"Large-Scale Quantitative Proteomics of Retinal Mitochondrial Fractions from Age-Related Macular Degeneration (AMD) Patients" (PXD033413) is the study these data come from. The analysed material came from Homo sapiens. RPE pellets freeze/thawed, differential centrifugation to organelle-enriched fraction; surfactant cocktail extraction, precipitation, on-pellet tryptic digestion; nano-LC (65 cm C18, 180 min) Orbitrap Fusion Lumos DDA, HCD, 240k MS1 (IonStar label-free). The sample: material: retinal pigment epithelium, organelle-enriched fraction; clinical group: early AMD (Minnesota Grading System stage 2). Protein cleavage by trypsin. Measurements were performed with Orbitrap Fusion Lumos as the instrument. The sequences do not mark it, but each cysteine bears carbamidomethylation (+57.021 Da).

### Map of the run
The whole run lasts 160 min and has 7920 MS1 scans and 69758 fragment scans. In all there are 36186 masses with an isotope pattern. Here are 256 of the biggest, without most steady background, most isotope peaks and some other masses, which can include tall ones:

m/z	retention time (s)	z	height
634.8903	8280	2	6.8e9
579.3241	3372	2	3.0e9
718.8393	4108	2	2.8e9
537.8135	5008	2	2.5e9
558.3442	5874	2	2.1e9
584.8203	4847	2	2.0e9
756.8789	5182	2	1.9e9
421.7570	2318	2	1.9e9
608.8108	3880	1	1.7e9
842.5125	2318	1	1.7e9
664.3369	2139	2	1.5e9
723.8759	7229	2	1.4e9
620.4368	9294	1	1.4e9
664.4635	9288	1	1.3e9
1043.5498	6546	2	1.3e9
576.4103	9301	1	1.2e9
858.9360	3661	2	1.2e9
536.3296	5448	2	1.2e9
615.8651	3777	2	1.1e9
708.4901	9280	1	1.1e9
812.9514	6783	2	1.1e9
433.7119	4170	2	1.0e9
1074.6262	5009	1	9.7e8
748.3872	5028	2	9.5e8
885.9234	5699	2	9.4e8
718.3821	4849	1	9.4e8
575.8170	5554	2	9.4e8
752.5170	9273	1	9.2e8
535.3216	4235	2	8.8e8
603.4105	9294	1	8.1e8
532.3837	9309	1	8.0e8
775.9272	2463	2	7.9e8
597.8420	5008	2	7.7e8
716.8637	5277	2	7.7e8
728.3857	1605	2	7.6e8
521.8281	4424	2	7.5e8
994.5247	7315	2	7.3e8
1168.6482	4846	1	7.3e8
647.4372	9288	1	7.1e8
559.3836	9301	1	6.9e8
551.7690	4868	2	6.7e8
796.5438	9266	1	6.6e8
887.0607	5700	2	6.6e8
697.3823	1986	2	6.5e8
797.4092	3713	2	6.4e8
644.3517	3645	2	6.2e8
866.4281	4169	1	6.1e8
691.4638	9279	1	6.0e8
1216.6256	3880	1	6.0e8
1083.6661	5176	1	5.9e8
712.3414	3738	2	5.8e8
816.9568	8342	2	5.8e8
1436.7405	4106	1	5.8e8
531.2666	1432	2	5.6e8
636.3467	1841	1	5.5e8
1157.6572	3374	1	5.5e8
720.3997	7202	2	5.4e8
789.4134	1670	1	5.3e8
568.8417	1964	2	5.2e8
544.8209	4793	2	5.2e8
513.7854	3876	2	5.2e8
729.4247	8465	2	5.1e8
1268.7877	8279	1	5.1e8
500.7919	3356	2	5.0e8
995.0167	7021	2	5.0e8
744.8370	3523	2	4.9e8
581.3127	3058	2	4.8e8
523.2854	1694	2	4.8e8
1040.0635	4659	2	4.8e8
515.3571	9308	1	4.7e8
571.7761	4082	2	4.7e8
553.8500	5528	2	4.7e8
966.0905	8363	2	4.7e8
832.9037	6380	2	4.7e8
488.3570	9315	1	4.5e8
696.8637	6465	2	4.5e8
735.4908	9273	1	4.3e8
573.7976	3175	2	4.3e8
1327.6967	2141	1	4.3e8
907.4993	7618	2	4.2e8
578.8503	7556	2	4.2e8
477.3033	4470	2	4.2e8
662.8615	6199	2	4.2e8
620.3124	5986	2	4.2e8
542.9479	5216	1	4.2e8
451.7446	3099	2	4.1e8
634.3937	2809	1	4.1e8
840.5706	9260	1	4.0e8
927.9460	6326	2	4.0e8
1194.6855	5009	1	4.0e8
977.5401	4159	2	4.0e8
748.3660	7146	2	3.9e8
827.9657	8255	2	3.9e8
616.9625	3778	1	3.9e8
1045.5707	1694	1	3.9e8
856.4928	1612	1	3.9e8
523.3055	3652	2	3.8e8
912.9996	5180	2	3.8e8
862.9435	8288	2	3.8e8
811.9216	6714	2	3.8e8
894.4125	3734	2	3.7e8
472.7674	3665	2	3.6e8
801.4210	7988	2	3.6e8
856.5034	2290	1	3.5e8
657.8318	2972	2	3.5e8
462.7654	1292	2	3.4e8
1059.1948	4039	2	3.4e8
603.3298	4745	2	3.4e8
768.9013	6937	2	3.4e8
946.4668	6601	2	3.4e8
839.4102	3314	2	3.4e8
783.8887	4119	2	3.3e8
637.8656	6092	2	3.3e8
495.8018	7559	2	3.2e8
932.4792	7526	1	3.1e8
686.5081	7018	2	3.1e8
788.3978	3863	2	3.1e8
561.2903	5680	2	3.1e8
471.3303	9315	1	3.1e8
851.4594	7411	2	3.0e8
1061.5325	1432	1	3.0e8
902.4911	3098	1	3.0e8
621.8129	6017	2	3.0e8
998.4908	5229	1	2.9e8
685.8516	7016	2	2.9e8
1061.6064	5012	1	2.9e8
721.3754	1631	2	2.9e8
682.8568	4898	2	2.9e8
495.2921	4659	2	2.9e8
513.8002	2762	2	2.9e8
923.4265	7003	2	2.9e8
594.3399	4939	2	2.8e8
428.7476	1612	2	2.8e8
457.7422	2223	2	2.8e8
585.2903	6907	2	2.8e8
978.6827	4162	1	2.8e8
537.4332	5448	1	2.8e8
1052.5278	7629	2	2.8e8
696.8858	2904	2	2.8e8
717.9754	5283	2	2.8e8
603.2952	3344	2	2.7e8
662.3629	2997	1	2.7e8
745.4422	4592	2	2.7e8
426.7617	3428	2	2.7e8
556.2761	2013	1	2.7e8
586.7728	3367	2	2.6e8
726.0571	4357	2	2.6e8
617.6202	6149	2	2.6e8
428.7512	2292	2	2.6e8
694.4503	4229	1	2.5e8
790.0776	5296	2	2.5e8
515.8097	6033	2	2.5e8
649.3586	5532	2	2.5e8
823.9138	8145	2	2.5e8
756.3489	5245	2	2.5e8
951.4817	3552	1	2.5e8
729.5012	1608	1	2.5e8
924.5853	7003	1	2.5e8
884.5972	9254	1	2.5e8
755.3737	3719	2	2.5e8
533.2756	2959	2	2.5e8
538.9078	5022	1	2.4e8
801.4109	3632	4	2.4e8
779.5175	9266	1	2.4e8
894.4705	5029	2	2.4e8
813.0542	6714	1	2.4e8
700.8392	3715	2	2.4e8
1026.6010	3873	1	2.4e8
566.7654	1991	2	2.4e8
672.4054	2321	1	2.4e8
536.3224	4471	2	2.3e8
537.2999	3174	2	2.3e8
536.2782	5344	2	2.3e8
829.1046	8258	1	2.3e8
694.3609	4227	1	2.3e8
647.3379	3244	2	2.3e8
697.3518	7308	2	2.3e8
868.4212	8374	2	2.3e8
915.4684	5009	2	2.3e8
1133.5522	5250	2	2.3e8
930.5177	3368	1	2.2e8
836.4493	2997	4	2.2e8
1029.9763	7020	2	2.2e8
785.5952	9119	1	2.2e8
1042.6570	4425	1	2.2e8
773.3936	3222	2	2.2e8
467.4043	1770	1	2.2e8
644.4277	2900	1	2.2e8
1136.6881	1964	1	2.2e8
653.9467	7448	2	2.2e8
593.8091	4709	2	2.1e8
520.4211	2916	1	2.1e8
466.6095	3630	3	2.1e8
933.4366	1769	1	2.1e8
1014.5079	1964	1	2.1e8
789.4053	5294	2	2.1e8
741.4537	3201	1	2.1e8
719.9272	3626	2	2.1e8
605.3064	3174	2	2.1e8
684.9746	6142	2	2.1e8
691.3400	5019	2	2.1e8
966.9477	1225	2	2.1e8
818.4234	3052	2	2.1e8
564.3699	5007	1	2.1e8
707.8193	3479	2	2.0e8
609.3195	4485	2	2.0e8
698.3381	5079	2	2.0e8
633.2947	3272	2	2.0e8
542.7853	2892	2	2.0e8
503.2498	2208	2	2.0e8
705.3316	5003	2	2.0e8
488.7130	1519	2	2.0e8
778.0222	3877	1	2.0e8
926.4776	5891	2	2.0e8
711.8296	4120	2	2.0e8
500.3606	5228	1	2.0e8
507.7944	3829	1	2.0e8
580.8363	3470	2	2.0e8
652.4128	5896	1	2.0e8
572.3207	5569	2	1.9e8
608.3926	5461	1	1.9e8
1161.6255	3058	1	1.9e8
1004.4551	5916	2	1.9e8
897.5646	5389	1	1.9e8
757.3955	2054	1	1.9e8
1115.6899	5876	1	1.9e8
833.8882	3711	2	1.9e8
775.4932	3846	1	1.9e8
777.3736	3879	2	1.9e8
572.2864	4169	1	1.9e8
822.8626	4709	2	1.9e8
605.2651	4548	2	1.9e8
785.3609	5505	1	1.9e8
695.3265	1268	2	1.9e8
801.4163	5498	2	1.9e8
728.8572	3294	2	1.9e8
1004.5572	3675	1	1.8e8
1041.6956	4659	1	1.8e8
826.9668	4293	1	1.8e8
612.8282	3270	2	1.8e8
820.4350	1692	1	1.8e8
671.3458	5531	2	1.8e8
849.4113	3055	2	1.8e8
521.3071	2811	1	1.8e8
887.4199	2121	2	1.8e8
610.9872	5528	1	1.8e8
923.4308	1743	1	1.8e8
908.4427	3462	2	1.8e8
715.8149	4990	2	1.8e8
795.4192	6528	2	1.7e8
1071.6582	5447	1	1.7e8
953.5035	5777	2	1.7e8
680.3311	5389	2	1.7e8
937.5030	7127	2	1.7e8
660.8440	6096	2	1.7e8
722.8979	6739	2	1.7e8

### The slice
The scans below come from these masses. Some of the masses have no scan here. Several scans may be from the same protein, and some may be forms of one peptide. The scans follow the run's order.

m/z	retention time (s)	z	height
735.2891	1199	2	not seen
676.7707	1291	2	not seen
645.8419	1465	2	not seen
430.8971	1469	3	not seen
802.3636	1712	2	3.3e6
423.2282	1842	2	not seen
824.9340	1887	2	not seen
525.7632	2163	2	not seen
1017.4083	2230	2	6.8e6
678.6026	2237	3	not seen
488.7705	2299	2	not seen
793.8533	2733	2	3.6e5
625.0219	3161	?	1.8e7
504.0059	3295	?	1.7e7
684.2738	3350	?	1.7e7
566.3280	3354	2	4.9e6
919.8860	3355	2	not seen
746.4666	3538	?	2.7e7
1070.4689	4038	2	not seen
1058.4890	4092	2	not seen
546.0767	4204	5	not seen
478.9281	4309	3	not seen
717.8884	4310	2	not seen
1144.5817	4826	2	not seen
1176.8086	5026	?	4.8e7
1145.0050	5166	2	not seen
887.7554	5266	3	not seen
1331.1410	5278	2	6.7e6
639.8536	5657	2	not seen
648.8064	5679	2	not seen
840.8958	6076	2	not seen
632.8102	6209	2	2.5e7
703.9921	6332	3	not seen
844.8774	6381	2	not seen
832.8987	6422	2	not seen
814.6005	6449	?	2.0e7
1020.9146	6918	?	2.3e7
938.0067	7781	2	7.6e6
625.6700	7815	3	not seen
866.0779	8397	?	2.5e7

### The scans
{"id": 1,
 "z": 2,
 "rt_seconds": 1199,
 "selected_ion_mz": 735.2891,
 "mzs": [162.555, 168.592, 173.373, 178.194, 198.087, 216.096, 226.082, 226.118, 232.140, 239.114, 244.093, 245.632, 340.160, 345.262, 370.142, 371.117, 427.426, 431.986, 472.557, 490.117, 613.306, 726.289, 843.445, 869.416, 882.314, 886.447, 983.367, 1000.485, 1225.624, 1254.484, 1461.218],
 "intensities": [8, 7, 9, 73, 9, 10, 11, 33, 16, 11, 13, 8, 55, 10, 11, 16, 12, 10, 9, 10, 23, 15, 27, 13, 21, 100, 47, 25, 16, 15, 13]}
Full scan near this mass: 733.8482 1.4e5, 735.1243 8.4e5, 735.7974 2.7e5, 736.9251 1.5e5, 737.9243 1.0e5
Annotated peaks: y2 +GR (232.140), y7 (882.314), y8 +T (983.367), y11 +GDV (1254.484), b2 +QS (216.096), b2-H2O (198.087), b4-H2O (370.142), b4-NH3 (371.117), p-H2O 2+ (726.289)
Call: QSGDVTCNCTDGR
Confidence in the match: high
Protein: Prolow-density lipoprotein receptor-related protein 1 (LRP1, Q07954)

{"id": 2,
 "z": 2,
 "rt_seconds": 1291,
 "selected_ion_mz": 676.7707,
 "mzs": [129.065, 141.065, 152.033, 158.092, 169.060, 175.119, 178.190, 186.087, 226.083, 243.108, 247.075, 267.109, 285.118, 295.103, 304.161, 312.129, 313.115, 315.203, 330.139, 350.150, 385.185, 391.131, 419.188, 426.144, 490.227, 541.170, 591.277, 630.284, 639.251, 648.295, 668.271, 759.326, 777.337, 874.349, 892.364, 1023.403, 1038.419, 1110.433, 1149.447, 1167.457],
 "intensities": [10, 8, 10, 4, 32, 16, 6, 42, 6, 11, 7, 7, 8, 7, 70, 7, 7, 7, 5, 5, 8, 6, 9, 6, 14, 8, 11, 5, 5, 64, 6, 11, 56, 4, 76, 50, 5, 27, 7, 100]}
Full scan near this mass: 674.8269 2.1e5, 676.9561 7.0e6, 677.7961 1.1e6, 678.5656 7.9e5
Annotated peaks: y1 +R (175.119), y2 +E (304.161), y3 +D (419.188), y4 +A (490.227), y5 +T (591.277), y6 +G (648.295), y7 +E (777.337), y8 +D (892.364), y9 +M (1023.403), y10 +S (1110.433), y11 +G (1167.457), b2 +GQ (186.087), b3 +G (243.108), b4 +S (330.139), y6-H2O (630.284), y7-H2O (759.326), y8-H2O (874.349), y11-H2O (1149.447), y12-H2O 2+ (639.251), b2-NH3 (169.060), b3-NH3 (226.083), b4-H2O (312.129), b4-NH3 (313.115), a2 (158.092), int. MD (247.075), int. GSMD (391.131)
Call: GQGSMDEGTADER
Confidence in the match: very high
Protein: Lysosome membrane protein 2 (SCARB2, Q14108)

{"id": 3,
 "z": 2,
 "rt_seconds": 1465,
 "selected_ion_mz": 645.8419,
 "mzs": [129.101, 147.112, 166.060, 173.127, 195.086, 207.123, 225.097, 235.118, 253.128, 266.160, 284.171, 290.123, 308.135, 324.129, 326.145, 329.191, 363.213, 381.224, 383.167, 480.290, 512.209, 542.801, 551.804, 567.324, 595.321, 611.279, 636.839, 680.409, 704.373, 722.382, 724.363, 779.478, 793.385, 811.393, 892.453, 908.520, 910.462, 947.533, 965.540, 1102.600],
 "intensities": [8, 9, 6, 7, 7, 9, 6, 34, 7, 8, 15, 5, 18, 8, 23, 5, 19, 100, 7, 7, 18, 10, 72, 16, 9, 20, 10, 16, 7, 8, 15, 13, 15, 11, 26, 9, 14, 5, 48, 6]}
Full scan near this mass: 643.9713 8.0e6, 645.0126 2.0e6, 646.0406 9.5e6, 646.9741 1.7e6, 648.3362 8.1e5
Annotated peaks: y1 +K (147.112), y2 +H (284.171), y3 +P (381.224), y4 +V (480.290), y5 +S (567.324), y6 +I (680.409), y7 +V (779.478), y8 +E (908.520), y9 +G (965.540), y10 +H (1102.600), y10 2+ (551.804), y11 2+ +S (595.321), b3 +TSH (326.145), b4 +G (383.167), b5 +E (512.209), b6 +V (611.279), b7 +I (724.363), b8 +S (811.393), b9 +V (910.462), y1-H2O (129.101), y2-H2O (266.160), y3-H2O (363.213), y9-H2O (947.533), y10-H2O 2+ (542.801), b3-H2O (308.135), b8-H2O (793.385), b9-H2O (892.453), p-H2O 2+ (636.839), int. HG (195.086), int. PH-CO (207.123), int. SH (225.097), int. PH (235.118), int. HGE (324.129)
Call: TSHGEVISVPHK
Confidence in the match: very high
Protein: Metaxin-1 (MTX1, Q13505)

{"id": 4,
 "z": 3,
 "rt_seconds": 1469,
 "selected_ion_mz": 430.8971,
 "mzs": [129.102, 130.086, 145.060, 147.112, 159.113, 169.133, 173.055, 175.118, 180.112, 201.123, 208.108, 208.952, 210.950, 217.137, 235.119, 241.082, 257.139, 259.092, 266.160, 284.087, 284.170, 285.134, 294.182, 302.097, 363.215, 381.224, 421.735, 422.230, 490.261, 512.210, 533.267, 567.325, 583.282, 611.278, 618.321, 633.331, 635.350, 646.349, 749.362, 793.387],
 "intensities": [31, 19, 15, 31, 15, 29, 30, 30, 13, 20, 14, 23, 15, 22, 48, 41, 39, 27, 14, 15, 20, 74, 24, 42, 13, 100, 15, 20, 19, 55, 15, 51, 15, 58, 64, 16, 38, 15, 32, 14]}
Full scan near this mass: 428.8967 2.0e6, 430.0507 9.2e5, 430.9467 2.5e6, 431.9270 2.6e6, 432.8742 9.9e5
Same neutral mass as scan 3, in a different charge state and at about the same time. The peaks in common include that scan's b5, b6, y1, y2, y3 and y5.
Annotated peaks: y1 +K (147.112), y2 +H (284.170), y3 +P (381.224), y5 +SV (567.325), b5 (512.210), b6 +V (611.278), y1-H2O (129.102), y1-NH3 (130.086), y2-H2O (266.160), y3-H2O (363.215), b8-H2O (793.387), a6 (583.282)
Call: TSHGEVISVPHK
Confidence in the match: very high
Protein: Metaxin-1 (MTX1, Q13505)

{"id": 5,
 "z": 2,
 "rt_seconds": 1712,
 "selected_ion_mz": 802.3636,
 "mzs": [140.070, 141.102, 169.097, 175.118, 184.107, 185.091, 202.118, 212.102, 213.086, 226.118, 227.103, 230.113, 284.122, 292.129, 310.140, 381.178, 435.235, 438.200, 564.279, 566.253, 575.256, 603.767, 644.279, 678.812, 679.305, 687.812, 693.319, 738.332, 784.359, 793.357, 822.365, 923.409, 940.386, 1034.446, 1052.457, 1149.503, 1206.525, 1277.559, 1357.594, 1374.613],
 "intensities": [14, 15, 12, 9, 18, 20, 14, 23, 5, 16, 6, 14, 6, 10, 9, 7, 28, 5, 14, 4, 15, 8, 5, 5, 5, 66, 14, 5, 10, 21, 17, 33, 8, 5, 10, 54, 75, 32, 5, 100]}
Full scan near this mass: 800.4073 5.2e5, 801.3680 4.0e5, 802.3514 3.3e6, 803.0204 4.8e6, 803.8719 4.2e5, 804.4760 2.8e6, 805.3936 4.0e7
Annotated peaks: y1 +R (175.118), y3 +PY (435.235), y4 +E (564.279), y5 +E (693.319), y6 +E (822.365), y7 +T (923.409), y8 +E (1052.457), y9 +P (1149.503), y9 2+ (575.256), y10 +G (1206.525), y10 2+ (603.767), y11 +A (1277.559), y12 +P (1374.613), y12 2+ (687.812), y13 2+ +T (738.332), b2 +QT (230.113), y8-H2O (1034.446), y9-H2O 2+ (566.253), y12-NH3 (1357.594), y12-H2O 2+ (678.812), y12-NH3 2+ (679.305), b2-H2O (212.102), b2-NH3 (213.086), b3-NH3 (310.140), b4-NH3 (381.178), b5-NH3 (438.200), a2 (202.118), p-H2O 2+ (793.357), int. PA-CO (141.102), int. PA (169.097), int. PAG (226.118), int. PE (227.103), int. GPE (284.122)
Call: QTPAGPETEEEPYR
Confidence in the match: very high
Protein: Metaxin-1 (MTX1, Q13505)

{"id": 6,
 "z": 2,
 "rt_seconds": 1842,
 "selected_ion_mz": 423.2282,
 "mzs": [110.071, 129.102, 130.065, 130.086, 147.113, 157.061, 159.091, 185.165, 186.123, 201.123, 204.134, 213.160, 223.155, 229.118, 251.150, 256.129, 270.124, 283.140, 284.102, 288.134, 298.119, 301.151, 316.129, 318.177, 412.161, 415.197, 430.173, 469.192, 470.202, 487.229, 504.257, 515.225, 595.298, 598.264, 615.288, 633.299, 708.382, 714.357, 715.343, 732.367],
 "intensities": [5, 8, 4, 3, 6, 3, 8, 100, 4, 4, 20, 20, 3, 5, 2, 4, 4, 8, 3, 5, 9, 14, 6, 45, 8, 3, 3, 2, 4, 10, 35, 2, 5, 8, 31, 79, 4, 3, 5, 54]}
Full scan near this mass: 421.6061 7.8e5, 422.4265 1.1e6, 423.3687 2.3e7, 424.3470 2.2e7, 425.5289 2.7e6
Annotated peaks: y1 +K (147.113), y2 +G (204.134), y3 +N (318.177), y4 +W (504.257), y5 +E (633.299), y6 +V (732.367), b2 +IV (213.160), y1-H2O (129.102), y1-NH3 (130.086), y2-H2O (186.123), y3-NH3 (301.151), y4-NH3 (487.229), y5-H2O (615.288), y6-H2O (714.357), y6-NH3 (715.343), a2 (185.165), int. VE-CO (201.123), int. VE (229.118), int. EW-CO (288.134), int. EW-H2O (298.119), int. EW (316.129), int. EWN-H2O (412.161), int. VEW (415.197), int. EWN (430.173), immonium W (159.091)
Call: IVEWNGK
Confidence in the match: very high
Protein: Lysosome membrane protein 2 (SCARB2, Q14108)

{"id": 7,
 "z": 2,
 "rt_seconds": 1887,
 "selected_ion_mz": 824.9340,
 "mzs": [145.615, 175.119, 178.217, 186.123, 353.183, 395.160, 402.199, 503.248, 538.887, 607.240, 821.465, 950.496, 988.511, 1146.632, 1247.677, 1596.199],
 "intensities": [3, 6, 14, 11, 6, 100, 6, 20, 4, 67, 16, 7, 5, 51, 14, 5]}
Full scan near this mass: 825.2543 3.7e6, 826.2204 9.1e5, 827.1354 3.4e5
Annotated peaks: y1 +R (175.119), y7 (821.465), y10 +PVE (1146.632), y11 +T (1247.677), b4 (402.199), b5 +T (503.248)
Call: DTGKTPVEPEVAIHR
Confidence in the match: high
Protein: Small ribosomal subunit protein uS10 (RPS20, P60866)

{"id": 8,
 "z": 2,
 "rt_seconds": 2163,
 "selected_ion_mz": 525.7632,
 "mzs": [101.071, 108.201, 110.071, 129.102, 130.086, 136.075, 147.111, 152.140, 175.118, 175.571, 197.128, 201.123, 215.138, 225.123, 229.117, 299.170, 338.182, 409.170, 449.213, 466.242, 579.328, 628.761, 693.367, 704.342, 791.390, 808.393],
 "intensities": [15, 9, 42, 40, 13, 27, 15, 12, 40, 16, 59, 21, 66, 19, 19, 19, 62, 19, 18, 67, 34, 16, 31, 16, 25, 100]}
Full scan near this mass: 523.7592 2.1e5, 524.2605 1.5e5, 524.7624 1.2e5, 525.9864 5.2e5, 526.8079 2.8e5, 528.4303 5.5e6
Annotated peaks: y1 +R (175.118), y2 +Y (338.182), y3 +Q (466.242), y4 +L (579.328), y5 +N (693.367), y6 +D (808.393), y3-NH3 (449.213), b2-H2O (225.123), a2 (215.138), int. LD-CO (201.123), int. LD (229.117), immonium Q (101.071), immonium Y (136.075)
Call: ELDNLQYR
Confidence in the match: very high
Protein: Serine/threonine-protein kinase TAO2 (TAOK2, Q9UL54) (or a close relative)

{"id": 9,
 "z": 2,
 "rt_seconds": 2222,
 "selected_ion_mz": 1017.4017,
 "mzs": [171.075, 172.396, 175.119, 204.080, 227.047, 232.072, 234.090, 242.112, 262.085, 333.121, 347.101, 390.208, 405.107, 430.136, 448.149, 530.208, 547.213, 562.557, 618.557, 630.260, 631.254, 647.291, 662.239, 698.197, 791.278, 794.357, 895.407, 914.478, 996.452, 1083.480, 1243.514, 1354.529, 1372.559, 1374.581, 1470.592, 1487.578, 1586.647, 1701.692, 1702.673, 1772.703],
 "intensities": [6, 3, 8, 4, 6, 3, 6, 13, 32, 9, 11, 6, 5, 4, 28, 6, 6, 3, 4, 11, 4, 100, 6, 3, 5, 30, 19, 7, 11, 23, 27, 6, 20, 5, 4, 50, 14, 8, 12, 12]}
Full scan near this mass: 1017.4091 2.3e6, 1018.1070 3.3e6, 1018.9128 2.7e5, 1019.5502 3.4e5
Annotated peaks: y1 +R (175.119), y3 +SQ (390.208), y5 +PC (647.291), y6 +F (794.357), y7 +T (895.407), y8 +T (996.452), y9 +S (1083.480), y10 +C (1243.514), y11 +E (1372.559), y12 +D (1487.578), y13 +V (1586.647), y14 +D (1701.692), y15 +A (1772.703), b2 +TC (262.085), b3 +A (333.121), b4 +D (448.149), b5 +V (547.213), b6 +D (662.239), b7 +E (791.278), y5-NH3 (630.260), y11-H2O (1354.529), b4-H2O (430.136), a2 (234.090), int. CA-CO (204.080), int. CA (232.072), int. CAD (347.101), int. DEC (405.107)
Call: TCADVDECSTTFPCSQR
Confidence in the match: very high
Protein: Prolow-density lipoprotein receptor-related protein 1 (LRP1, Q07954)

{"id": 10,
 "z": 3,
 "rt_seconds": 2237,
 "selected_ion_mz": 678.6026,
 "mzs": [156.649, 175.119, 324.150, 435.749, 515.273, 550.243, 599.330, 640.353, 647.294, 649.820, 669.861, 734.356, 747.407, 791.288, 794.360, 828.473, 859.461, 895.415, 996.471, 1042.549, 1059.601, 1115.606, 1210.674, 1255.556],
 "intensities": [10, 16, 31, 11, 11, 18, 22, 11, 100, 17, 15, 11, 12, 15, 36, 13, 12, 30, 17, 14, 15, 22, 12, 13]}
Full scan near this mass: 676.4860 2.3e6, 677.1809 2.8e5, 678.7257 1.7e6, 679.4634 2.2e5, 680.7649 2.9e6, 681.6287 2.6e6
Same neutral mass as scan 9, in a different charge state and at about the same time. Recurring here: that scan's b7, y1, y5, y6, y7 and y8.
Annotated peaks: y1 +R (175.119), y4 +CSQ (550.243), y5 +P (647.294), y5 2+ (324.150), y6 +F (794.360), y7 +T (895.415), y8 +T (996.471), b7 (791.288)
Call: TCADVDECSTTFPCSQR
Confidence in the match: high
Protein: Prolow-density lipoprotein receptor-related protein 1 (LRP1, Q07954)

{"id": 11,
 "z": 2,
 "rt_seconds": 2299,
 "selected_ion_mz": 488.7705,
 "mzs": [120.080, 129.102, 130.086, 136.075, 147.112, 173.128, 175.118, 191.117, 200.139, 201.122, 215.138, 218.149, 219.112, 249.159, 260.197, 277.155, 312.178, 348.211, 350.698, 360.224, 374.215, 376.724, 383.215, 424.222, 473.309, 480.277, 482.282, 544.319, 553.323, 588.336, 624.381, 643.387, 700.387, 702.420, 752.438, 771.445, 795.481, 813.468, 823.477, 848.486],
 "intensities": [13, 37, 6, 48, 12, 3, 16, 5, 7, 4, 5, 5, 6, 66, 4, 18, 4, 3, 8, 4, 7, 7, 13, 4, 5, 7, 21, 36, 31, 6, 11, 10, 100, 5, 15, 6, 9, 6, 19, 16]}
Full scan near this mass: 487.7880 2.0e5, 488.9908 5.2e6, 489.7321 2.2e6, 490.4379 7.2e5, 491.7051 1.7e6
Annotated peaks: y1 +R (175.118), y2 +H (312.178), y3 +A (383.215), y4 +V (482.282), y5 +A (553.323), y6 +F (700.387), y6 2+ (350.698), y7 +I (813.468), b2 +YI (277.155), b3 +F (424.222), a2 (249.159), int. FA-CO (191.117), int. FA (219.112), immonium F (120.080), immonium Y (136.075)
Call: YIFAVAHR
Confidence in the match: very high
Protein: NADH dehydrogenase [ubiquinone] 1 alpha subcomplex subunit 9, mitochondrial (NDUFA9, Q16795)

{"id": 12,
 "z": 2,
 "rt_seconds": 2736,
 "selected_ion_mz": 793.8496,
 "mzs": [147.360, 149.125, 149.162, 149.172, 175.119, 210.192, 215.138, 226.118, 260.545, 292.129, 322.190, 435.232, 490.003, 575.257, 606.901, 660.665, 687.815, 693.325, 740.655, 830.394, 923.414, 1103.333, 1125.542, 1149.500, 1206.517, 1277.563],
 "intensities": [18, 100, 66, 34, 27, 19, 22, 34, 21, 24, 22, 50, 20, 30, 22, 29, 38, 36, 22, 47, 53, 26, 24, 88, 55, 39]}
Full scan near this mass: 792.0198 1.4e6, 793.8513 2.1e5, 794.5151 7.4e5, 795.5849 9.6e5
Against scan 5, the neutral mass is about 17.03 Da lighter. The peaks in common include that scan's y3, y5, y7, y9, y9 2+, y10, y11 and y12 2+.
Annotated peaks: y1 +R (175.119), y3 +PY (435.232), y5 +EE (693.325), y7 +TE (923.414), y9 +PE (1149.500), y9 2+ (575.257), y10 +G (1206.517), y11 +A (1277.563), y12 2+ +P (687.815), b3-H2O (292.129), int. PAG (226.118)
Call: [Gln->pyro-Glu]-QTPAGPETEEEPYR
Confidence in the match: very high
Protein: Metaxin-1 (MTX1, Q13505)

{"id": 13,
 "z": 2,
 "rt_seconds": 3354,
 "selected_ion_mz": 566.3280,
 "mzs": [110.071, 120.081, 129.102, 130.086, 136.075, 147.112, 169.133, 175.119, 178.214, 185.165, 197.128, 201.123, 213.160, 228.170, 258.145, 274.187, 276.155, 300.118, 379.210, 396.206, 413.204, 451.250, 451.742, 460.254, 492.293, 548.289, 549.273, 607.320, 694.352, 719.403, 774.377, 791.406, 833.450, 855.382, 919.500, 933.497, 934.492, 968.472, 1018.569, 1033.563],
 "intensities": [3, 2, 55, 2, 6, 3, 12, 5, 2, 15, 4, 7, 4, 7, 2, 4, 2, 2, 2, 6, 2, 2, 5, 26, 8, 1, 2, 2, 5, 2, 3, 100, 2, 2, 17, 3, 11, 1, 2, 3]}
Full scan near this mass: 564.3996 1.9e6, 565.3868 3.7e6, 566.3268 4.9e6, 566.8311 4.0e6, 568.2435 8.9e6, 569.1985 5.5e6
Annotated peaks: y1 +R (175.119), y3 +FG (379.210), y4 +I (492.293), y5 +D (607.320), y6 +S (694.352), y7 +P (791.406), y7 2+ (396.206), y8 +K (919.500), y8 2+ (460.254), y9 +V (1018.569), b2 +IV (213.160), y7-NH3 (774.377), y8-H2O 2+ (451.250), y8-NH3 2+ (451.742), a2 (185.165), int. VK (228.170), int. PSD (300.118), int. PSDI (413.204), immonium F (120.081)
Call: IVKPSDIFGR
Confidence in the match: very high
Protein: NADH dehydrogenase [ubiquinone] 1 alpha subcomplex subunit 9, mitochondrial (NDUFA9, Q16795)

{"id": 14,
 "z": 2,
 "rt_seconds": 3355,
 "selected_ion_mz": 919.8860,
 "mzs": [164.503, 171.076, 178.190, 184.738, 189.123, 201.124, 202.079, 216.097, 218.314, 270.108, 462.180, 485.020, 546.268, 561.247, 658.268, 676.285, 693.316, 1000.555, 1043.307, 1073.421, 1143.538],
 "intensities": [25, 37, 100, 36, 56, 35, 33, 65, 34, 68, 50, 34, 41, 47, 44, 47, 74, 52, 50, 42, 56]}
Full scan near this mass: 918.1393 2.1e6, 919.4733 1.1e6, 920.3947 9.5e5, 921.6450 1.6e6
Annotated peaks: y2 +VA (189.123), b5 (462.180), b6 +V (561.247), b7 +D (676.285), b2-H2O (171.076), b7-H2O (658.268), b11-NH3 (1073.421)
Call: TSASDVDADNNCLGTEVA
Confidence in the match: low
Protein: Semaphorin-4A (SEMA4A, Q9H3S1), if the peptide is right

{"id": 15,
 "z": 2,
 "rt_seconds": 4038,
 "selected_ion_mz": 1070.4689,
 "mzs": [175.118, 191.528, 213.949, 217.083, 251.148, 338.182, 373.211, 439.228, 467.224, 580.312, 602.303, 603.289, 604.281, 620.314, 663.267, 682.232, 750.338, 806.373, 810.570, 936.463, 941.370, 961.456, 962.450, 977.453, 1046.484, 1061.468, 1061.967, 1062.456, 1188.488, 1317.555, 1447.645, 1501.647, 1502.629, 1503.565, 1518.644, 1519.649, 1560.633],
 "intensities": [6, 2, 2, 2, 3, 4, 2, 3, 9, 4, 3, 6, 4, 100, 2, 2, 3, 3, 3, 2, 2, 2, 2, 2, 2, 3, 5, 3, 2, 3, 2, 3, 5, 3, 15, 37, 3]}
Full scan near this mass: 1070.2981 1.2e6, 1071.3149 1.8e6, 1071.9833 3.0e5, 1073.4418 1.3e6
Annotated peaks: y1 +R (175.118), y2 +Y (338.182), y5 +PGQ (620.314), y7 +AD (806.373), y11 (1317.555), y13 +EN (1560.633), y16 2+ +LHI (962.450), b2 +SE (217.083), b4 +LH (467.224), b5 +I (580.312), b8 +ENL (936.463), y5-NH3 (603.289), y8-H2O (941.370), b13-H2O (1502.629), a4 (439.228), p-H2O 2+ (1061.468), p-NH3 2+ (1061.967), int. LH (251.148)
Call: SELHIENLNMEADPGQYR and an aluminium ion in place of three protons (+23.958 Da), position not fixed by the fragments
Confidence in the match: high
Protein: Basigin (BSG, P35613)

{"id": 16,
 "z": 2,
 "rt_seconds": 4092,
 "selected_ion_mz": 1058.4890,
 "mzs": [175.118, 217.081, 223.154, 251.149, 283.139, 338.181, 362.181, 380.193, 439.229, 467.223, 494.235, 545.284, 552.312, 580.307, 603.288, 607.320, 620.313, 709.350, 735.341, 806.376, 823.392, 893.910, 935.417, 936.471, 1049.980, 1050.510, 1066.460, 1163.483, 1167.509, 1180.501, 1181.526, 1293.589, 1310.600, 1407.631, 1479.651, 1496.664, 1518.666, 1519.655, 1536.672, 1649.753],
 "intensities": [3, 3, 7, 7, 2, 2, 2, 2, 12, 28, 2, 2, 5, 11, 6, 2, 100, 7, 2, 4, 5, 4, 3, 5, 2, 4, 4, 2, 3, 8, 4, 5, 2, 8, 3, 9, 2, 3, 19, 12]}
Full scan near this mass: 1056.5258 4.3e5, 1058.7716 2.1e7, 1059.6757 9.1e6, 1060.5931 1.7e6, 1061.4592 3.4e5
Against scan 15, the neutral mass is about 23.96 Da lighter. The peaks in common include scan 15's b2, b4, b5, b8, y1, y2, y5 and y7. Moved by the same mass: that scan's y11 to 1293.589, y13 to 1536.672.
Annotated peaks: y1 +R (175.118), y2 +Y (338.181), y5 +PGQ (620.313), y6 +D (735.341), y7 +A (806.376), y8 +E (935.417), y9 +M (1066.460), y10 +N (1180.501), y11 +L (1293.589), y12 +N (1407.631), y13 +E (1536.672), y14 +I (1649.753), y15 2+ +H (893.910), b2 +SE (217.081), b4 +LH (467.223), b5 +I (580.307), b6 +E (709.350), b7 +N (823.392), b8 +L (936.471), b9 +N (1050.510), b11 +ME (1310.600), b13 +AD (1496.664), y5-NH3 (603.288), y10-NH3 (1163.483), y13-H2O (1518.666), y13-NH3 (1519.655), a4 (439.229), a5 (552.312), p-NH3 2+ (1049.980), int. LH-CO (223.154), int. LH (251.149), int. PGQ (283.139), int. ELH-H2O (362.181), int. ELH (380.193), int. HIEN (494.235)
Call: SELHIENLNMEADPGQYR
Confidence in the match: very high
Protein: Basigin (BSG, P35613)

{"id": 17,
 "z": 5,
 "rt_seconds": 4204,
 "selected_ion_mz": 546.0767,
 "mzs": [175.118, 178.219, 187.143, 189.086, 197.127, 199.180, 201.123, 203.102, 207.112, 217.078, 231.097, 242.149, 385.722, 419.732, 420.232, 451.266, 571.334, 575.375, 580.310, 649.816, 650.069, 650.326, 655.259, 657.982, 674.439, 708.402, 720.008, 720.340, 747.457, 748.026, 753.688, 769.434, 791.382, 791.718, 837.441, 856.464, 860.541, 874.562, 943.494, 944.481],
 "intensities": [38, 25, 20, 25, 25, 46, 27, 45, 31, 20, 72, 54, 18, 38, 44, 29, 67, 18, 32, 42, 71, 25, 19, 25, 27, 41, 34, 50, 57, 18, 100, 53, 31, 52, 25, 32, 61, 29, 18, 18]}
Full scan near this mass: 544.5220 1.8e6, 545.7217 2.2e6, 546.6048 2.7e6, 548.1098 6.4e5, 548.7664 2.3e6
Annotated peaks: y1 +R (175.118), y3 +LY (451.266), y4 +E (580.310), y5 +K (708.402), y6 +E (837.441), y15 3+ (657.982), y17 3+ +GE (720.008), y18 3+ +T (753.688), b2 +LQ (242.149), y17 3+ 13C (720.340)
Call: LQLLTGEHRPEDEEELEKELYR
Confidence in the match: high
Protein: Metaxin-1 (MTX1, Q13505)

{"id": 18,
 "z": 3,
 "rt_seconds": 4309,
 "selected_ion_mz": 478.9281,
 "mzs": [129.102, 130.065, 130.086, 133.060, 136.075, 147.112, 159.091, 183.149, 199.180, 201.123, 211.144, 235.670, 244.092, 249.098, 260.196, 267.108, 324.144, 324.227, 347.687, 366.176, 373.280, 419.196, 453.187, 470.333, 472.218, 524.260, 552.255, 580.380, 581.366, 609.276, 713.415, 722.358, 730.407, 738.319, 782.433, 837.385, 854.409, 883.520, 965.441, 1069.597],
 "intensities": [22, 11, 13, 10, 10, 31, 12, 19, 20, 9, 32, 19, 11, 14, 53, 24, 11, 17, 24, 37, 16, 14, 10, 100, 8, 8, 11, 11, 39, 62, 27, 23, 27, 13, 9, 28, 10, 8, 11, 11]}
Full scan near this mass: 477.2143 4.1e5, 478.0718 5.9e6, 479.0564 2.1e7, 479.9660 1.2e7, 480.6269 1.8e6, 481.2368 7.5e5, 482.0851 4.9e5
Annotated peaks: y1 +K (147.112), y2 +L (260.196), y3 +L (373.280), y4 +P (470.333), y4 2+ (235.670), y6 +DQ (713.415), y8 +GL (883.520), y9 +W (1069.597), b3 +VEH (366.176), b4 +W (552.255), b5 +G (609.276), b6 +L (722.358), b7 +D (837.385), b7 2+ (419.196), b8 +Q (965.441), y1-H2O (129.102), y1-NH3 (130.086), y5-NH3 (581.366), a2 (201.123), a4 (524.260), int. PL-CO (183.149), int. PL (211.144), int. DQ (244.092), int. EH-H2O (249.098), int. EH (267.108), int. HW (324.144), int. PLL (324.227), int. EHW (453.187), int. WGLD (472.218), immonium W (159.091)
Call: VEHWGLDQPLLK
Confidence in the match: very high
Protein: HLA class II histocompatibility antigen, DP alpha 1 chain (HLA-DPA1, P20036)

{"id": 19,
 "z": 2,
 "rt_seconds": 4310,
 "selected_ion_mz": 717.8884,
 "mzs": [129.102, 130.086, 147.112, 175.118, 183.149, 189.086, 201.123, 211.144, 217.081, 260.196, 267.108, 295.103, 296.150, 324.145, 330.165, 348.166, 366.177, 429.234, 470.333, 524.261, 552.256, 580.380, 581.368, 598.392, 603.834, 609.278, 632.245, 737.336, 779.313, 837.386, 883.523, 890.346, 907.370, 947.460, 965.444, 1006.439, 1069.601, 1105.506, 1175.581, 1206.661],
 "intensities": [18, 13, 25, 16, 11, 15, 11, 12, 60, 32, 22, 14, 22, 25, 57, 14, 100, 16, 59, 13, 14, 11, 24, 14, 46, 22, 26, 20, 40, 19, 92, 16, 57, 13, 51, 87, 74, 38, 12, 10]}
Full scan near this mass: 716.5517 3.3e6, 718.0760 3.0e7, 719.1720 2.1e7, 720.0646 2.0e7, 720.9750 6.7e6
The same neutral mass as scan 18, in a different charge state and at about the same time. Recurring here: scan 18's b5, b7, b8, y1, y2, y4, y8 and y9.
Annotated peaks: y1 +K (147.112), y2 +L (260.196), y4 +PL (470.333), y5 +Q (598.392), y8 +GLD (883.523), y9 +W (1069.601), y10 +H (1206.661), y10 2+ (603.834), b3 +VEH (366.177), b4 +W (552.256), b5 +G (609.278), b7 +LD (837.386), b8 +Q (965.444), b10 +PL (1175.581), y1-H2O (129.102), y1-NH3 (130.086), y5-NH3 (581.368), b3-H2O (348.166), a2 (201.123), a4 (524.261), int. PL-CO (183.149), int. PL (211.144), int. EH (267.108), int. HW-CO (296.150), int. HW (324.145)
Call: VEHWGLDQPLLK
Confidence in the match: very high
Protein: HLA class II histocompatibility antigen, DP alpha 1 chain (HLA-DPA1, P20036)

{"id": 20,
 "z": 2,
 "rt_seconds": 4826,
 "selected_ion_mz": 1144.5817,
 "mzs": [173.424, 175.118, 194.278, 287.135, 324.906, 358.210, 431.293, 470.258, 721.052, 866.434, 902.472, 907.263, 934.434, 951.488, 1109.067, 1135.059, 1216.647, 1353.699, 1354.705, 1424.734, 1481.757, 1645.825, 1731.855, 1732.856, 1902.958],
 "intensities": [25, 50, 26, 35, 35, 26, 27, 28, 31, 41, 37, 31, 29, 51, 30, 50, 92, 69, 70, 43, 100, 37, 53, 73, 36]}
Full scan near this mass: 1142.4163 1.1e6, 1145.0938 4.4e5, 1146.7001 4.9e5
Annotated peaks: -
Call: unassigned
Part of the spectrum fits: ASGAVGLSYGAHSNLCINQLVR (2+, m/z 1144.08): y1 (175.118), b4 (287.135), y10 (1216.647), y11 (1353.699), y12 (1424.734), y13 (1481.757), y15 (1731.855)

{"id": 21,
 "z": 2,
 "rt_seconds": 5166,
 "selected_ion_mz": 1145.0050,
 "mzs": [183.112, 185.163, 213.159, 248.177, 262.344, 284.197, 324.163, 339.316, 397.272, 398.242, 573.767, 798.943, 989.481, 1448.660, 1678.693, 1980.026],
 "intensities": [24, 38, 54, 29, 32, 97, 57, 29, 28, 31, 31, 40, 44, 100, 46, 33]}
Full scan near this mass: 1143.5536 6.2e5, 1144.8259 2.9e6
Annotated peaks: y9 (989.481), b3 +SVH (324.163)
Call: SVHSFDYDWYNVSDQADLK
Confidence in the match: low
Protein: Integral membrane protein GPR137B (GPR137B, O60478), if the peptide is right

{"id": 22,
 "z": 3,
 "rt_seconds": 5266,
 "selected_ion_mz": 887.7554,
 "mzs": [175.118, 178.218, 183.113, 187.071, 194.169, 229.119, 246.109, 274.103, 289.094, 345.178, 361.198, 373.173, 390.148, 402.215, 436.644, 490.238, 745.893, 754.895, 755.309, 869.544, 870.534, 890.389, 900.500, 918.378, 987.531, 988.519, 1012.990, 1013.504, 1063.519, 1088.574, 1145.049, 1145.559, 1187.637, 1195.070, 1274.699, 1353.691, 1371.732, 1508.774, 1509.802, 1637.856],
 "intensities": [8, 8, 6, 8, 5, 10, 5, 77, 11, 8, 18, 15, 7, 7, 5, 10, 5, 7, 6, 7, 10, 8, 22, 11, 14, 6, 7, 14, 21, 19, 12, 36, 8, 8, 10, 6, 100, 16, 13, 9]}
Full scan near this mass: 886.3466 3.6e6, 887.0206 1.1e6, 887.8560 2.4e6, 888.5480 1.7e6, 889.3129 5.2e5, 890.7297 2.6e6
Annotated peaks: y1 +R (175.118), y2 +W (361.198), y3 +E (490.238), y7 (900.500), y8 +S (987.531), y9 +T (1088.574), y10 +V (1187.637), y11 +S (1274.699), y12 +P (1371.732), y13 +H (1508.774), y13 2+ (754.895), y14 +E (1637.856), y17 2+ +CQV (1012.990), y18 2+ +T (1063.519), y19 2+ +Y (1145.049), b3 +SGE (274.103), b4 +V (373.173), y12-H2O (1353.691), y13-H2O 2+ (745.893), a3 (246.109), a4 (345.178), int. GE (187.071), int. EV (229.119), int. CQ (289.094)
Call: SGEVYTCQVEHPSVTSPLTVEWR
Confidence in the match: very high
Protein: HLA class II histocompatibility antigen, DRB1 beta chain (HLA-DRB1, P01911) (or a close relative)

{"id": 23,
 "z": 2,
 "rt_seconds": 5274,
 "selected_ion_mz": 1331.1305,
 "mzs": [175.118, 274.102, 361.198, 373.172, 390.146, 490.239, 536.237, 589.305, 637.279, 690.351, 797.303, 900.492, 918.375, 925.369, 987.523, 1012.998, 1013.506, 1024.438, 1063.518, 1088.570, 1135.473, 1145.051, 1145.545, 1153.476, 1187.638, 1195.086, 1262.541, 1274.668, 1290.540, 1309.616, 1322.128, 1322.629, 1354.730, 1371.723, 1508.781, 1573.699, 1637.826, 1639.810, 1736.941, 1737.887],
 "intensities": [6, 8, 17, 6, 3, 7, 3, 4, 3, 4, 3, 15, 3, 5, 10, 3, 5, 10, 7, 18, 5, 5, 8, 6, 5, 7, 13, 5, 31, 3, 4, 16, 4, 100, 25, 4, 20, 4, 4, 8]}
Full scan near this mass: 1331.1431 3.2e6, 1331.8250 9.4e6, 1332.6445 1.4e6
Same neutral mass as scan 22, in a different charge state and at about the same time. Shared peaks include scan 22's y9, y10, y12, y13, y14, y17 2+, y18 2+ and y19 2+.
Annotated peaks: y1 +R (175.118), y2 +W (361.198), y3 +E (490.239), y4 +V (589.305), y5 +T (690.351), y7 +PL (900.492), y8 +S (987.523), y9 +T (1088.570), y10 +V (1187.638), y11 +S (1274.668), y12 +P (1371.723), y13 +H (1508.781), y14 +E (1637.826), y17 2+ +CQV (1012.998), y18 2+ +T (1063.518), y19 2+ +Y (1145.051), b3 +SGE (274.102), b4 +V (373.172), b5 +Y (536.237), b6 +T (637.279), b7 +C (797.303), b8 +Q (925.369), b9 +V (1024.438), b10 +E (1153.476), b11 +H (1290.540), b14 +PSV (1573.699), b10-H2O (1135.473), a11 (1262.541), p-H2O 2+ (1322.128), p-NH3 2+ (1322.629), int. TCQ (390.146), y17 2+ 13C (1013.506), y19 2+ 13C (1145.545)
Call: SGEVYTCQVEHPSVTSPLTVEWR
Confidence in the match: very high
Protein: HLA class II histocompatibility antigen, DRB1 beta chain (HLA-DRB1, P01911) (or a close relative)

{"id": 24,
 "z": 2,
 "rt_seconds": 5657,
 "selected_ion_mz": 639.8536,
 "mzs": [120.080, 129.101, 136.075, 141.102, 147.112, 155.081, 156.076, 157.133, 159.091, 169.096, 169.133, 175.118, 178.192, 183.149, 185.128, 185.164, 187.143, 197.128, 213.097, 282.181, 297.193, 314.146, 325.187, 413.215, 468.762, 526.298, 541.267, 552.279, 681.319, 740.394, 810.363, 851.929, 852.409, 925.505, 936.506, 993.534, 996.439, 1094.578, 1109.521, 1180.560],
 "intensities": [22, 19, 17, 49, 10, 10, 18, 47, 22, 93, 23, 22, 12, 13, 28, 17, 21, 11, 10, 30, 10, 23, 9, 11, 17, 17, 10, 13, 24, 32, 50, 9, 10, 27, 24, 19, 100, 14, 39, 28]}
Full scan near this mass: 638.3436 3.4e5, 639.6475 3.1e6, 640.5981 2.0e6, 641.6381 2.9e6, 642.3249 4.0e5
Annotated peaks: -
Call: unknown

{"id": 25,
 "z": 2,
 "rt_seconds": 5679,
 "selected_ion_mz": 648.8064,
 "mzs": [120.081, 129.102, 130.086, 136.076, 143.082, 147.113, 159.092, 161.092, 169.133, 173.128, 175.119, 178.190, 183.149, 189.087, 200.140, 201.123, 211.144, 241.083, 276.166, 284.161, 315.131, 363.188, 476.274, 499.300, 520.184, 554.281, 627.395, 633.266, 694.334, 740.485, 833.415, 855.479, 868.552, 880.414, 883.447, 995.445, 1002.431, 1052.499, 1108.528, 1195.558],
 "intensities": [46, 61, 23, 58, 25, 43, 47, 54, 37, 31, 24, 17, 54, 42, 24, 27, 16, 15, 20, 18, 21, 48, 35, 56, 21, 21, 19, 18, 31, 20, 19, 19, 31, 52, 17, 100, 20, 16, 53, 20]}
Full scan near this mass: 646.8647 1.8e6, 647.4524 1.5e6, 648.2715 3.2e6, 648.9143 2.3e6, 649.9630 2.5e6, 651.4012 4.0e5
Annotated peaks: y1 +K (147.113), y3 +TD (363.188), y4 +I (476.274), y5 +W[Dioxidation] (694.334), y6 +W (880.414), y7 +D (995.445), y8 +L (1108.528), y9 +S (1195.558), b2 +TS (189.087), y1-H2O (129.102), y1-NH3 (130.086), b3-H2O (284.161), a2 (161.092), int. SL-CO (173.128), int. SL (201.123), int. DWW[Dioxidation] (520.184), int. LDWW[Dioxidation] (633.266), immonium W (159.092)
Call: TSLDWW[Dioxidation]ITDK
Confidence in the match: high
Protein: Lysosome membrane protein 2 (SCARB2, Q14108)

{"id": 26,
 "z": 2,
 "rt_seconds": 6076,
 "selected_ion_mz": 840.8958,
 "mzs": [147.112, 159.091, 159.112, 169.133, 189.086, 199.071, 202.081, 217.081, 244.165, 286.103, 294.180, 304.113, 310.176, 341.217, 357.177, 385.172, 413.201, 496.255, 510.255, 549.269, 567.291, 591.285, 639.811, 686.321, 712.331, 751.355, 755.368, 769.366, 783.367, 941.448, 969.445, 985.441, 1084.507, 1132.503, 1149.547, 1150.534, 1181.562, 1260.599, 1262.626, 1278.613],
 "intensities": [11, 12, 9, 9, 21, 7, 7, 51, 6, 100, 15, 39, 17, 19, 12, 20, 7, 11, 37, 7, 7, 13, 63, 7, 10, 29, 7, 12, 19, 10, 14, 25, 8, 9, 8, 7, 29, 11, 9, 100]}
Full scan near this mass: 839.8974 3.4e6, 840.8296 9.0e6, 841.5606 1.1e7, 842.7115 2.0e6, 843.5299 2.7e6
Annotated peaks: y1 +K (147.112), y2 +Y (310.176), y3 +W (496.255), y4 +A (567.291), y5 +W[Oxidation] (769.366), y7 +TD (985.441), y8 +V (1084.507), y9 +P (1181.562), y9 2+ (591.285), y10 +P (1278.613), y10 2+ (639.811), b2 +SE (217.081), b3 +S (304.113), y10-H2O (1260.599), b2-H2O (199.071), b3-H2O (286.103), b4-H2O (385.172), a2 (189.086), int. VPP (294.180), int. ESVP (413.201), int. PPVTD (510.255), int. PPVTDW[Oxidation] (712.331), immonium W (159.091)
Call: SESVPPVTDW[Oxidation]AWYK
Confidence in the match: high
Protein: Basigin (BSG, P35613)

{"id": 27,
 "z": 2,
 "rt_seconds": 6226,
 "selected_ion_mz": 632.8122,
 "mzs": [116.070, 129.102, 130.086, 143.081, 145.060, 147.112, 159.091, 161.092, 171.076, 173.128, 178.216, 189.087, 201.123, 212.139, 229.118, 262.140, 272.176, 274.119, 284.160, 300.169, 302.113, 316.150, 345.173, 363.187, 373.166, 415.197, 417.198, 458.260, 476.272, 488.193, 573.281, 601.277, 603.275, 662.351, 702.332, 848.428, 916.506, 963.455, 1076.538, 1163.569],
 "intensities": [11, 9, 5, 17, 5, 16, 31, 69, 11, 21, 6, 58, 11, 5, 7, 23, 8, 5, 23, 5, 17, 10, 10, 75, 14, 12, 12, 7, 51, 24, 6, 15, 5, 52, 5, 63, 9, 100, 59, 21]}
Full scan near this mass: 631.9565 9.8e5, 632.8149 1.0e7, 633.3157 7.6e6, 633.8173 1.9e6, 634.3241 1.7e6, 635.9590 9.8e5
Relative to scan 25, the neutral mass is about 31.99 Da lighter. Recurring here: scan 25's b2, y1, y3 and y4. Shifted by that mass: scan 25's y5 to 662.351, y6 to 848.428, y7 to 963.455, y8 to 1076.538, y9 to 1163.569.
Annotated peaks: y1 +K (147.112), y2 +D (262.140), y3 +T (363.187), y4 +I (476.272), y5 +W (662.351), y6 +W (848.428), y7 +D (963.455), y8 +L (1076.538), y9 +S (1163.569), b2 +TS (189.087), b4 +LD (417.198), b5 +W (603.275), y1-H2O (129.102), y1-NH3 (130.086), y3-H2O (345.173), y4-H2O (458.260), y9-H2O 2+ (573.281), b2-H2O (171.076), b3-H2O (284.160), a2 (161.092), int. SL-CO (173.128), int. SL (201.123), int. LD (229.118), int. WI-CO (272.176), int. DW-CO (274.119), int. WI (300.169), int. DW (302.113), int. SLD (316.150), int. WW (373.166), int. LDW (415.197), int. DWW (488.193), int. LDWW (601.277), immonium W (159.091)
Call: TSLDWWITDK
Confidence in the match: very high
Protein: Lysosome membrane protein 2 (SCARB2, Q14108)

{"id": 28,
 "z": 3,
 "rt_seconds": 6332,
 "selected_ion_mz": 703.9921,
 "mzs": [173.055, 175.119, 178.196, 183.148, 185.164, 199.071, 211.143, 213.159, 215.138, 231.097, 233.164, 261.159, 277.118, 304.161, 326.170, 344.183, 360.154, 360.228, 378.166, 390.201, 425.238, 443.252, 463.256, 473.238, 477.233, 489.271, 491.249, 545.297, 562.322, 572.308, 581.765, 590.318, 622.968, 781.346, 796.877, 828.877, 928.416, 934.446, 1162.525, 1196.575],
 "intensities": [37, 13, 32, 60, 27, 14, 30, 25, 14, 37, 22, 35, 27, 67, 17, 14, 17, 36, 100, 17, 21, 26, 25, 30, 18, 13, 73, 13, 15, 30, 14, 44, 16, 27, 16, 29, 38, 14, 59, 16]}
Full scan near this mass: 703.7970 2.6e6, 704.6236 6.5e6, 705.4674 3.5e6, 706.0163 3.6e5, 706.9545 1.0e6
Annotated peaks: y1 +R (175.119), y2 +E (304.161), y6 (781.346), y7 +F (928.416), y9 +PH (1162.525), y9 2+ (581.765), y13 2+ (828.877), y15 3+ +PI (622.968), b2 +N[Deamidated]G (173.055), y13-CH4SO 2+ (796.877)
Call: N[Deamidated]GAPIIM[Oxidation]SFPHFYQADER
Confidence in the match: high
Protein: Lysosome membrane protein 2 (SCARB2, Q14108)

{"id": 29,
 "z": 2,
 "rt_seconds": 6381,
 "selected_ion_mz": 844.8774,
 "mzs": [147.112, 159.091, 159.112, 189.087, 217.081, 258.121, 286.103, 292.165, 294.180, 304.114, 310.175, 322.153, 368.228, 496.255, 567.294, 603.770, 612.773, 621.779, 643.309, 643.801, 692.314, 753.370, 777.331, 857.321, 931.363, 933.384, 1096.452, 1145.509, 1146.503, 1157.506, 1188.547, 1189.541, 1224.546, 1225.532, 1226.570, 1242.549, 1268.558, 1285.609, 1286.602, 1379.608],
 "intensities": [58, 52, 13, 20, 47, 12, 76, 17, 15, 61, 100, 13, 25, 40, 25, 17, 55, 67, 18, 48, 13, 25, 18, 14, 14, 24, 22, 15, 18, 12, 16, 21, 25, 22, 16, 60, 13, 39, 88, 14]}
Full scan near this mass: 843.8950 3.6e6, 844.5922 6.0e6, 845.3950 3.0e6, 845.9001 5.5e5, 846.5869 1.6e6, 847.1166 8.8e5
Against scan 26, the neutral mass is about 7.96 Da heavier. Recurring here: scan 26's b2, b3, y1, y2, y3 and y4. Shifted by that mass, divided by the ion's charge: scan 26's y9 to 1189.541, y10 to 1286.602, y10 2+ to 643.801.
Annotated peaks: y1 +K (147.112), y2 +Y (310.175), y3 +W (496.255), y4 +A (567.294), y5 +W (753.370), y9 (1189.541), y10 +P (1286.602), y10 2+ (643.801), b2 +SE (217.081), b3 +S (304.114), b12 (1379.608), y2-H2O (292.165), y10-H2O (1268.558), b3-H2O (286.103), a2 (189.087), int. WA (258.121), int. VPP (294.180), immonium W (159.091)
Call: SESVPPVTDWAWYK, carrying an aluminium ion in place of three protons (+23.958 Da) at an undetermined site
Confidence in the match: high
Protein: Basigin (BSG, P35613)

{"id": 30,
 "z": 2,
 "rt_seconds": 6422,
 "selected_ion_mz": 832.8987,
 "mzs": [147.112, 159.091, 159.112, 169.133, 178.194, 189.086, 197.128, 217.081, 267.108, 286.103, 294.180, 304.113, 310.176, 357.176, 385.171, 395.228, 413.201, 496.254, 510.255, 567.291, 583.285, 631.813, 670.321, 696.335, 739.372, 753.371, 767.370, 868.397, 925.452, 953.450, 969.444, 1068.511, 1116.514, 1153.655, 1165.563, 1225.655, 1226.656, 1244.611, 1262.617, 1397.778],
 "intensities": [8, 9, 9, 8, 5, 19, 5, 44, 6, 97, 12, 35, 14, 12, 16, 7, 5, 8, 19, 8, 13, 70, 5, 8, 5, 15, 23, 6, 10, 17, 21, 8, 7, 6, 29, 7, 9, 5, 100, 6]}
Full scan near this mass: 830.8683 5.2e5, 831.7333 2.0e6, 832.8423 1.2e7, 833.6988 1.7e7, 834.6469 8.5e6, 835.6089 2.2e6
Relative to scan 26, the neutral mass is about 15.99 Da lighter. The peaks in common include that scan's b2, b3, y1, y2, y3 and y4. Moved by the same mass, divided by the ion's charge: that scan's y5 to 753.371, y7 to 969.444, y8 to 1068.511, y9 to 1165.563, y9 2+ to 583.285.
Annotated peaks: y1 +K (147.112), y2 +Y (310.176), y3 +W (496.254), y4 +A (567.291), y5 +W (753.371), y6 +D (868.397), y7 +T (969.444), y8 +V (1068.511), y9 +P (1165.563), y9 2+ (583.285), y10 +P (1262.617), y10 2+ (631.813), b2 +SE (217.081), b3 +S (304.113), y10-H2O (1244.611), b3-H2O (286.103), b4-H2O (385.171), a2 (189.086), int. VP-CO (169.133), int. VP (197.128), int. VPP (294.180), int. PPVT (395.228), int. ESVP (413.201), int. PPVTD (510.255), int. PVTDWA (670.321), int. PPVTDW (696.335), immonium W (159.091)
Call: SESVPPVTDWAWYK
Confidence in the match: very high
Protein: Basigin (BSG, P35613)

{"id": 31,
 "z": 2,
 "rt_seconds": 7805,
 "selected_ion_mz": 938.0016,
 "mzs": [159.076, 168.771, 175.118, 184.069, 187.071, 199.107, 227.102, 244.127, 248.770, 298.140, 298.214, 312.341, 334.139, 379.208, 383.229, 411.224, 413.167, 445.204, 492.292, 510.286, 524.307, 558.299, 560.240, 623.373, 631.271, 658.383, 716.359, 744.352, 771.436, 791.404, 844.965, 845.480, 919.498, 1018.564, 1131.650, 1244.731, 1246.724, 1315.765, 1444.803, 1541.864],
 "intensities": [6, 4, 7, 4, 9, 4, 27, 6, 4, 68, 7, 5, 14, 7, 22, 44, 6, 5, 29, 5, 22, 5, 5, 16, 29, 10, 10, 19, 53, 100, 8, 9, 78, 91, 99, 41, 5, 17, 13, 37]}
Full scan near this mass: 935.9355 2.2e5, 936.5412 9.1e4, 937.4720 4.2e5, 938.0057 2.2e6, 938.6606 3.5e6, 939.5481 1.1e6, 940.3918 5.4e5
Against scan 13, this peptide measures about 743.35 Da heavier. The peaks in common include scan 13's y1, y3, y4, y7, y8 and y9.
Annotated peaks: y1 +R (175.118), y3 +FG (379.208), y4 +I (492.292), y7 +PSD (791.404), y8 +K (919.498), y9 +V (1018.564), y10 +I (1131.650), y11 +I (1244.731), y12 +A (1315.765), y12 2+ (658.383), y13 +E (1444.803), y14 +P (1541.864), y14 2+ (771.436), y15 2+ +F (844.965), b2 +DA (187.071), b3 +F (334.139), b6 +PEA (631.271), b7 +I (744.352), a2 (159.076), a7 (716.359), int. PE-CO (199.107), int. PE (227.102), int. PEA (298.140), int. AII (298.214), int. PEAI (411.224), int. AFPE (445.204), int. PEAII (524.307), int. PEAIIV (623.373)
Call: DAFPEAIIVKPSDIFGR
Confidence in the match: very high
Protein: NADH dehydrogenase [ubiquinone] 1 alpha subcomplex subunit 9, mitochondrial (NDUFA9, Q16795)

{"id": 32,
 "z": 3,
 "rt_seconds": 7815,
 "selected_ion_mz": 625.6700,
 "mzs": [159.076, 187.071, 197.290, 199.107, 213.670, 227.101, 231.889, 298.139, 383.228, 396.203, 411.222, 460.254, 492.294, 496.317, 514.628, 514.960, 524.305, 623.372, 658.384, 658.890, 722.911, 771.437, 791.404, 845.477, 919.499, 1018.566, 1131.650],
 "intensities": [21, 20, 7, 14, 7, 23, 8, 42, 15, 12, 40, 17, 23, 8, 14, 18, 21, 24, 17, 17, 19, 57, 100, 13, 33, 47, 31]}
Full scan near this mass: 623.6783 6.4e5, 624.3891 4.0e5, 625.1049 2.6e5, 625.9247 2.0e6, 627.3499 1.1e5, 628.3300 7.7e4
The same neutral mass as scan 31, in a different charge state and at about the same time. The peaks in common include that scan's b2, y4, y7, y8, y9, y10, y12 2+ and y14 2+.
Annotated peaks: y4 (492.294), y7 +PSD (791.404), y7 2+ (396.203), y8 +K (919.499), y8 2+ (460.254), y9 +V (1018.566), y10 +I (1131.650), y12 2+ +AI (658.384), y13 2+ +E (722.911), y14 2+ +P (771.437), y14 3+ (514.628), b2 +DA (187.071), a2 (159.076), int. PE-CO (199.107), int. PE (227.101), int. PEA (298.139), int. PEAI (411.222), int. PEAII (524.305), int. PEAIIV (623.372), y14 3+ 13C (514.960), y12 2+ 13C (658.890)
Call: DAFPEAIIVKPSDIFGR
Confidence in the match: very high
Protein: NADH dehydrogenase [ubiquinone] 1 alpha subcomplex subunit 9, mitochondrial (NDUFA9, Q16795)

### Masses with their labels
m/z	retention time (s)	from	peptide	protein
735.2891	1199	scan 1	QSGDVTCNCTDGR	LRP1
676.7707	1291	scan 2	GQGSMDEGTADER	SCARB2
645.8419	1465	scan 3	TSHGEVISVPHK	MTX1
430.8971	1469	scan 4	TSHGEVISVPHK	MTX1
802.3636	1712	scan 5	QTPAGPETEEEPYR	MTX1
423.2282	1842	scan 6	IVEWNGK	SCARB2
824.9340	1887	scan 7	DTGKTPVEPEVAIHR	RPS20
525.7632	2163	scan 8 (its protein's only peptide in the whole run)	ELDNLQYR	TAOK2 (or a close relative) (rests on one peptide)
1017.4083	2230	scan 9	TCADVDECSTTFPCSQR	LRP1
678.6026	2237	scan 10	TCADVDECSTTFPCSQR	LRP1
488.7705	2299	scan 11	YIFAVAHR	NDUFA9
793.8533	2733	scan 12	[Gln->pyro-Glu]-QTPAGPETEEEPYR	MTX1
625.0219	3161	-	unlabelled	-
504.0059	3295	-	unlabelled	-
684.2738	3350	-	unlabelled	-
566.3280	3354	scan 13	IVKPSDIFGR	NDUFA9
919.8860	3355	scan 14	TSASDVDADNNCLGTEVA (uncertain)	SEMA4A, if the peptide is right
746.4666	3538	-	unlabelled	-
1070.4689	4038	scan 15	SELHIENLNMEADPGQYR and an aluminium ion in place of three protons (+23.958 Da), position not fixed by the fragments	BSG
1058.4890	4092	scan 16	SELHIENLNMEADPGQYR	BSG
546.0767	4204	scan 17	LQLLTGEHRPEDEEELEKELYR	MTX1
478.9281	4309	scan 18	VEHWGLDQPLLK	HLA-DPA1
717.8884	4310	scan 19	VEHWGLDQPLLK	HLA-DPA1
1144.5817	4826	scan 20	unlabelled	-
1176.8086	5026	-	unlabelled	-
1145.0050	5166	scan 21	SVHSFDYDWYNVSDQADLK (uncertain)	GPR137B, if the peptide is right
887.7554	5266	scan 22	SGEVYTCQVEHPSVTSPLTVEWR	HLA-DRB1 (or a close relative)
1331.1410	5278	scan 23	SGEVYTCQVEHPSVTSPLTVEWR	HLA-DRB1 (or a close relative)
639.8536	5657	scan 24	unlabelled	-
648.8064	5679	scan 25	TSLDWW[Dioxidation]ITDK	SCARB2
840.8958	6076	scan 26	SESVPPVTDW[Oxidation]AWYK	BSG
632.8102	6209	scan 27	TSLDWWITDK	SCARB2
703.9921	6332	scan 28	N[Deamidated]GAPIIM[Oxidation]SFPHFYQADER	SCARB2
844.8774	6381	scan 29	SESVPPVTDWAWYK plus an aluminium ion in place of three protons (+23.958 Da), site not determined	BSG
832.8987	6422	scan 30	SESVPPVTDWAWYK	BSG
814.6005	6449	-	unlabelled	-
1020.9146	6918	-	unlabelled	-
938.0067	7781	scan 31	DAFPEAIIVKPSDIFGR	NDUFA9
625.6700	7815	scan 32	DAFPEAIIVKPSDIFGR	NDUFA9
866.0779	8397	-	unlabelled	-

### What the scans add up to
- Scans 1, 9 and 10: 2 peptides of Prolow-density lipoprotein receptor-related protein 1 (LRP1, Q07954). These scans cover residues 2979-2995 and 4357-4369 of its 4544 residues.
- Scans 2, 6, 25, 27 and 28: 4 peptides of Lysosome membrane protein 2 (SCARB2, Q14108). These scans cover residues 228-244, 331-348 and 460-472 of its 478 residues.
- Scans 3, 4, 5, 12 and 17: 3 peptides of Metaxin-1 (MTX1, Q13505). These scans cover residues 207-218, 300-321 and 403-416 of its 466 residues.
- Scans 11, 13, 31 and 32: 3 peptides of NADH dehydrogenase [ubiquinone] 1 alpha subcomplex subunit 9, mitochondrial (NDUFA9, Q16795). These scans cover residues 193-209 and 279-286 of its 377 residues.
- Scans 15, 16, 26, 29 and 30: 2 peptides of Basigin (BSG, P35613). These scans cover residues 244-257 and 283-300 of its 385 residues.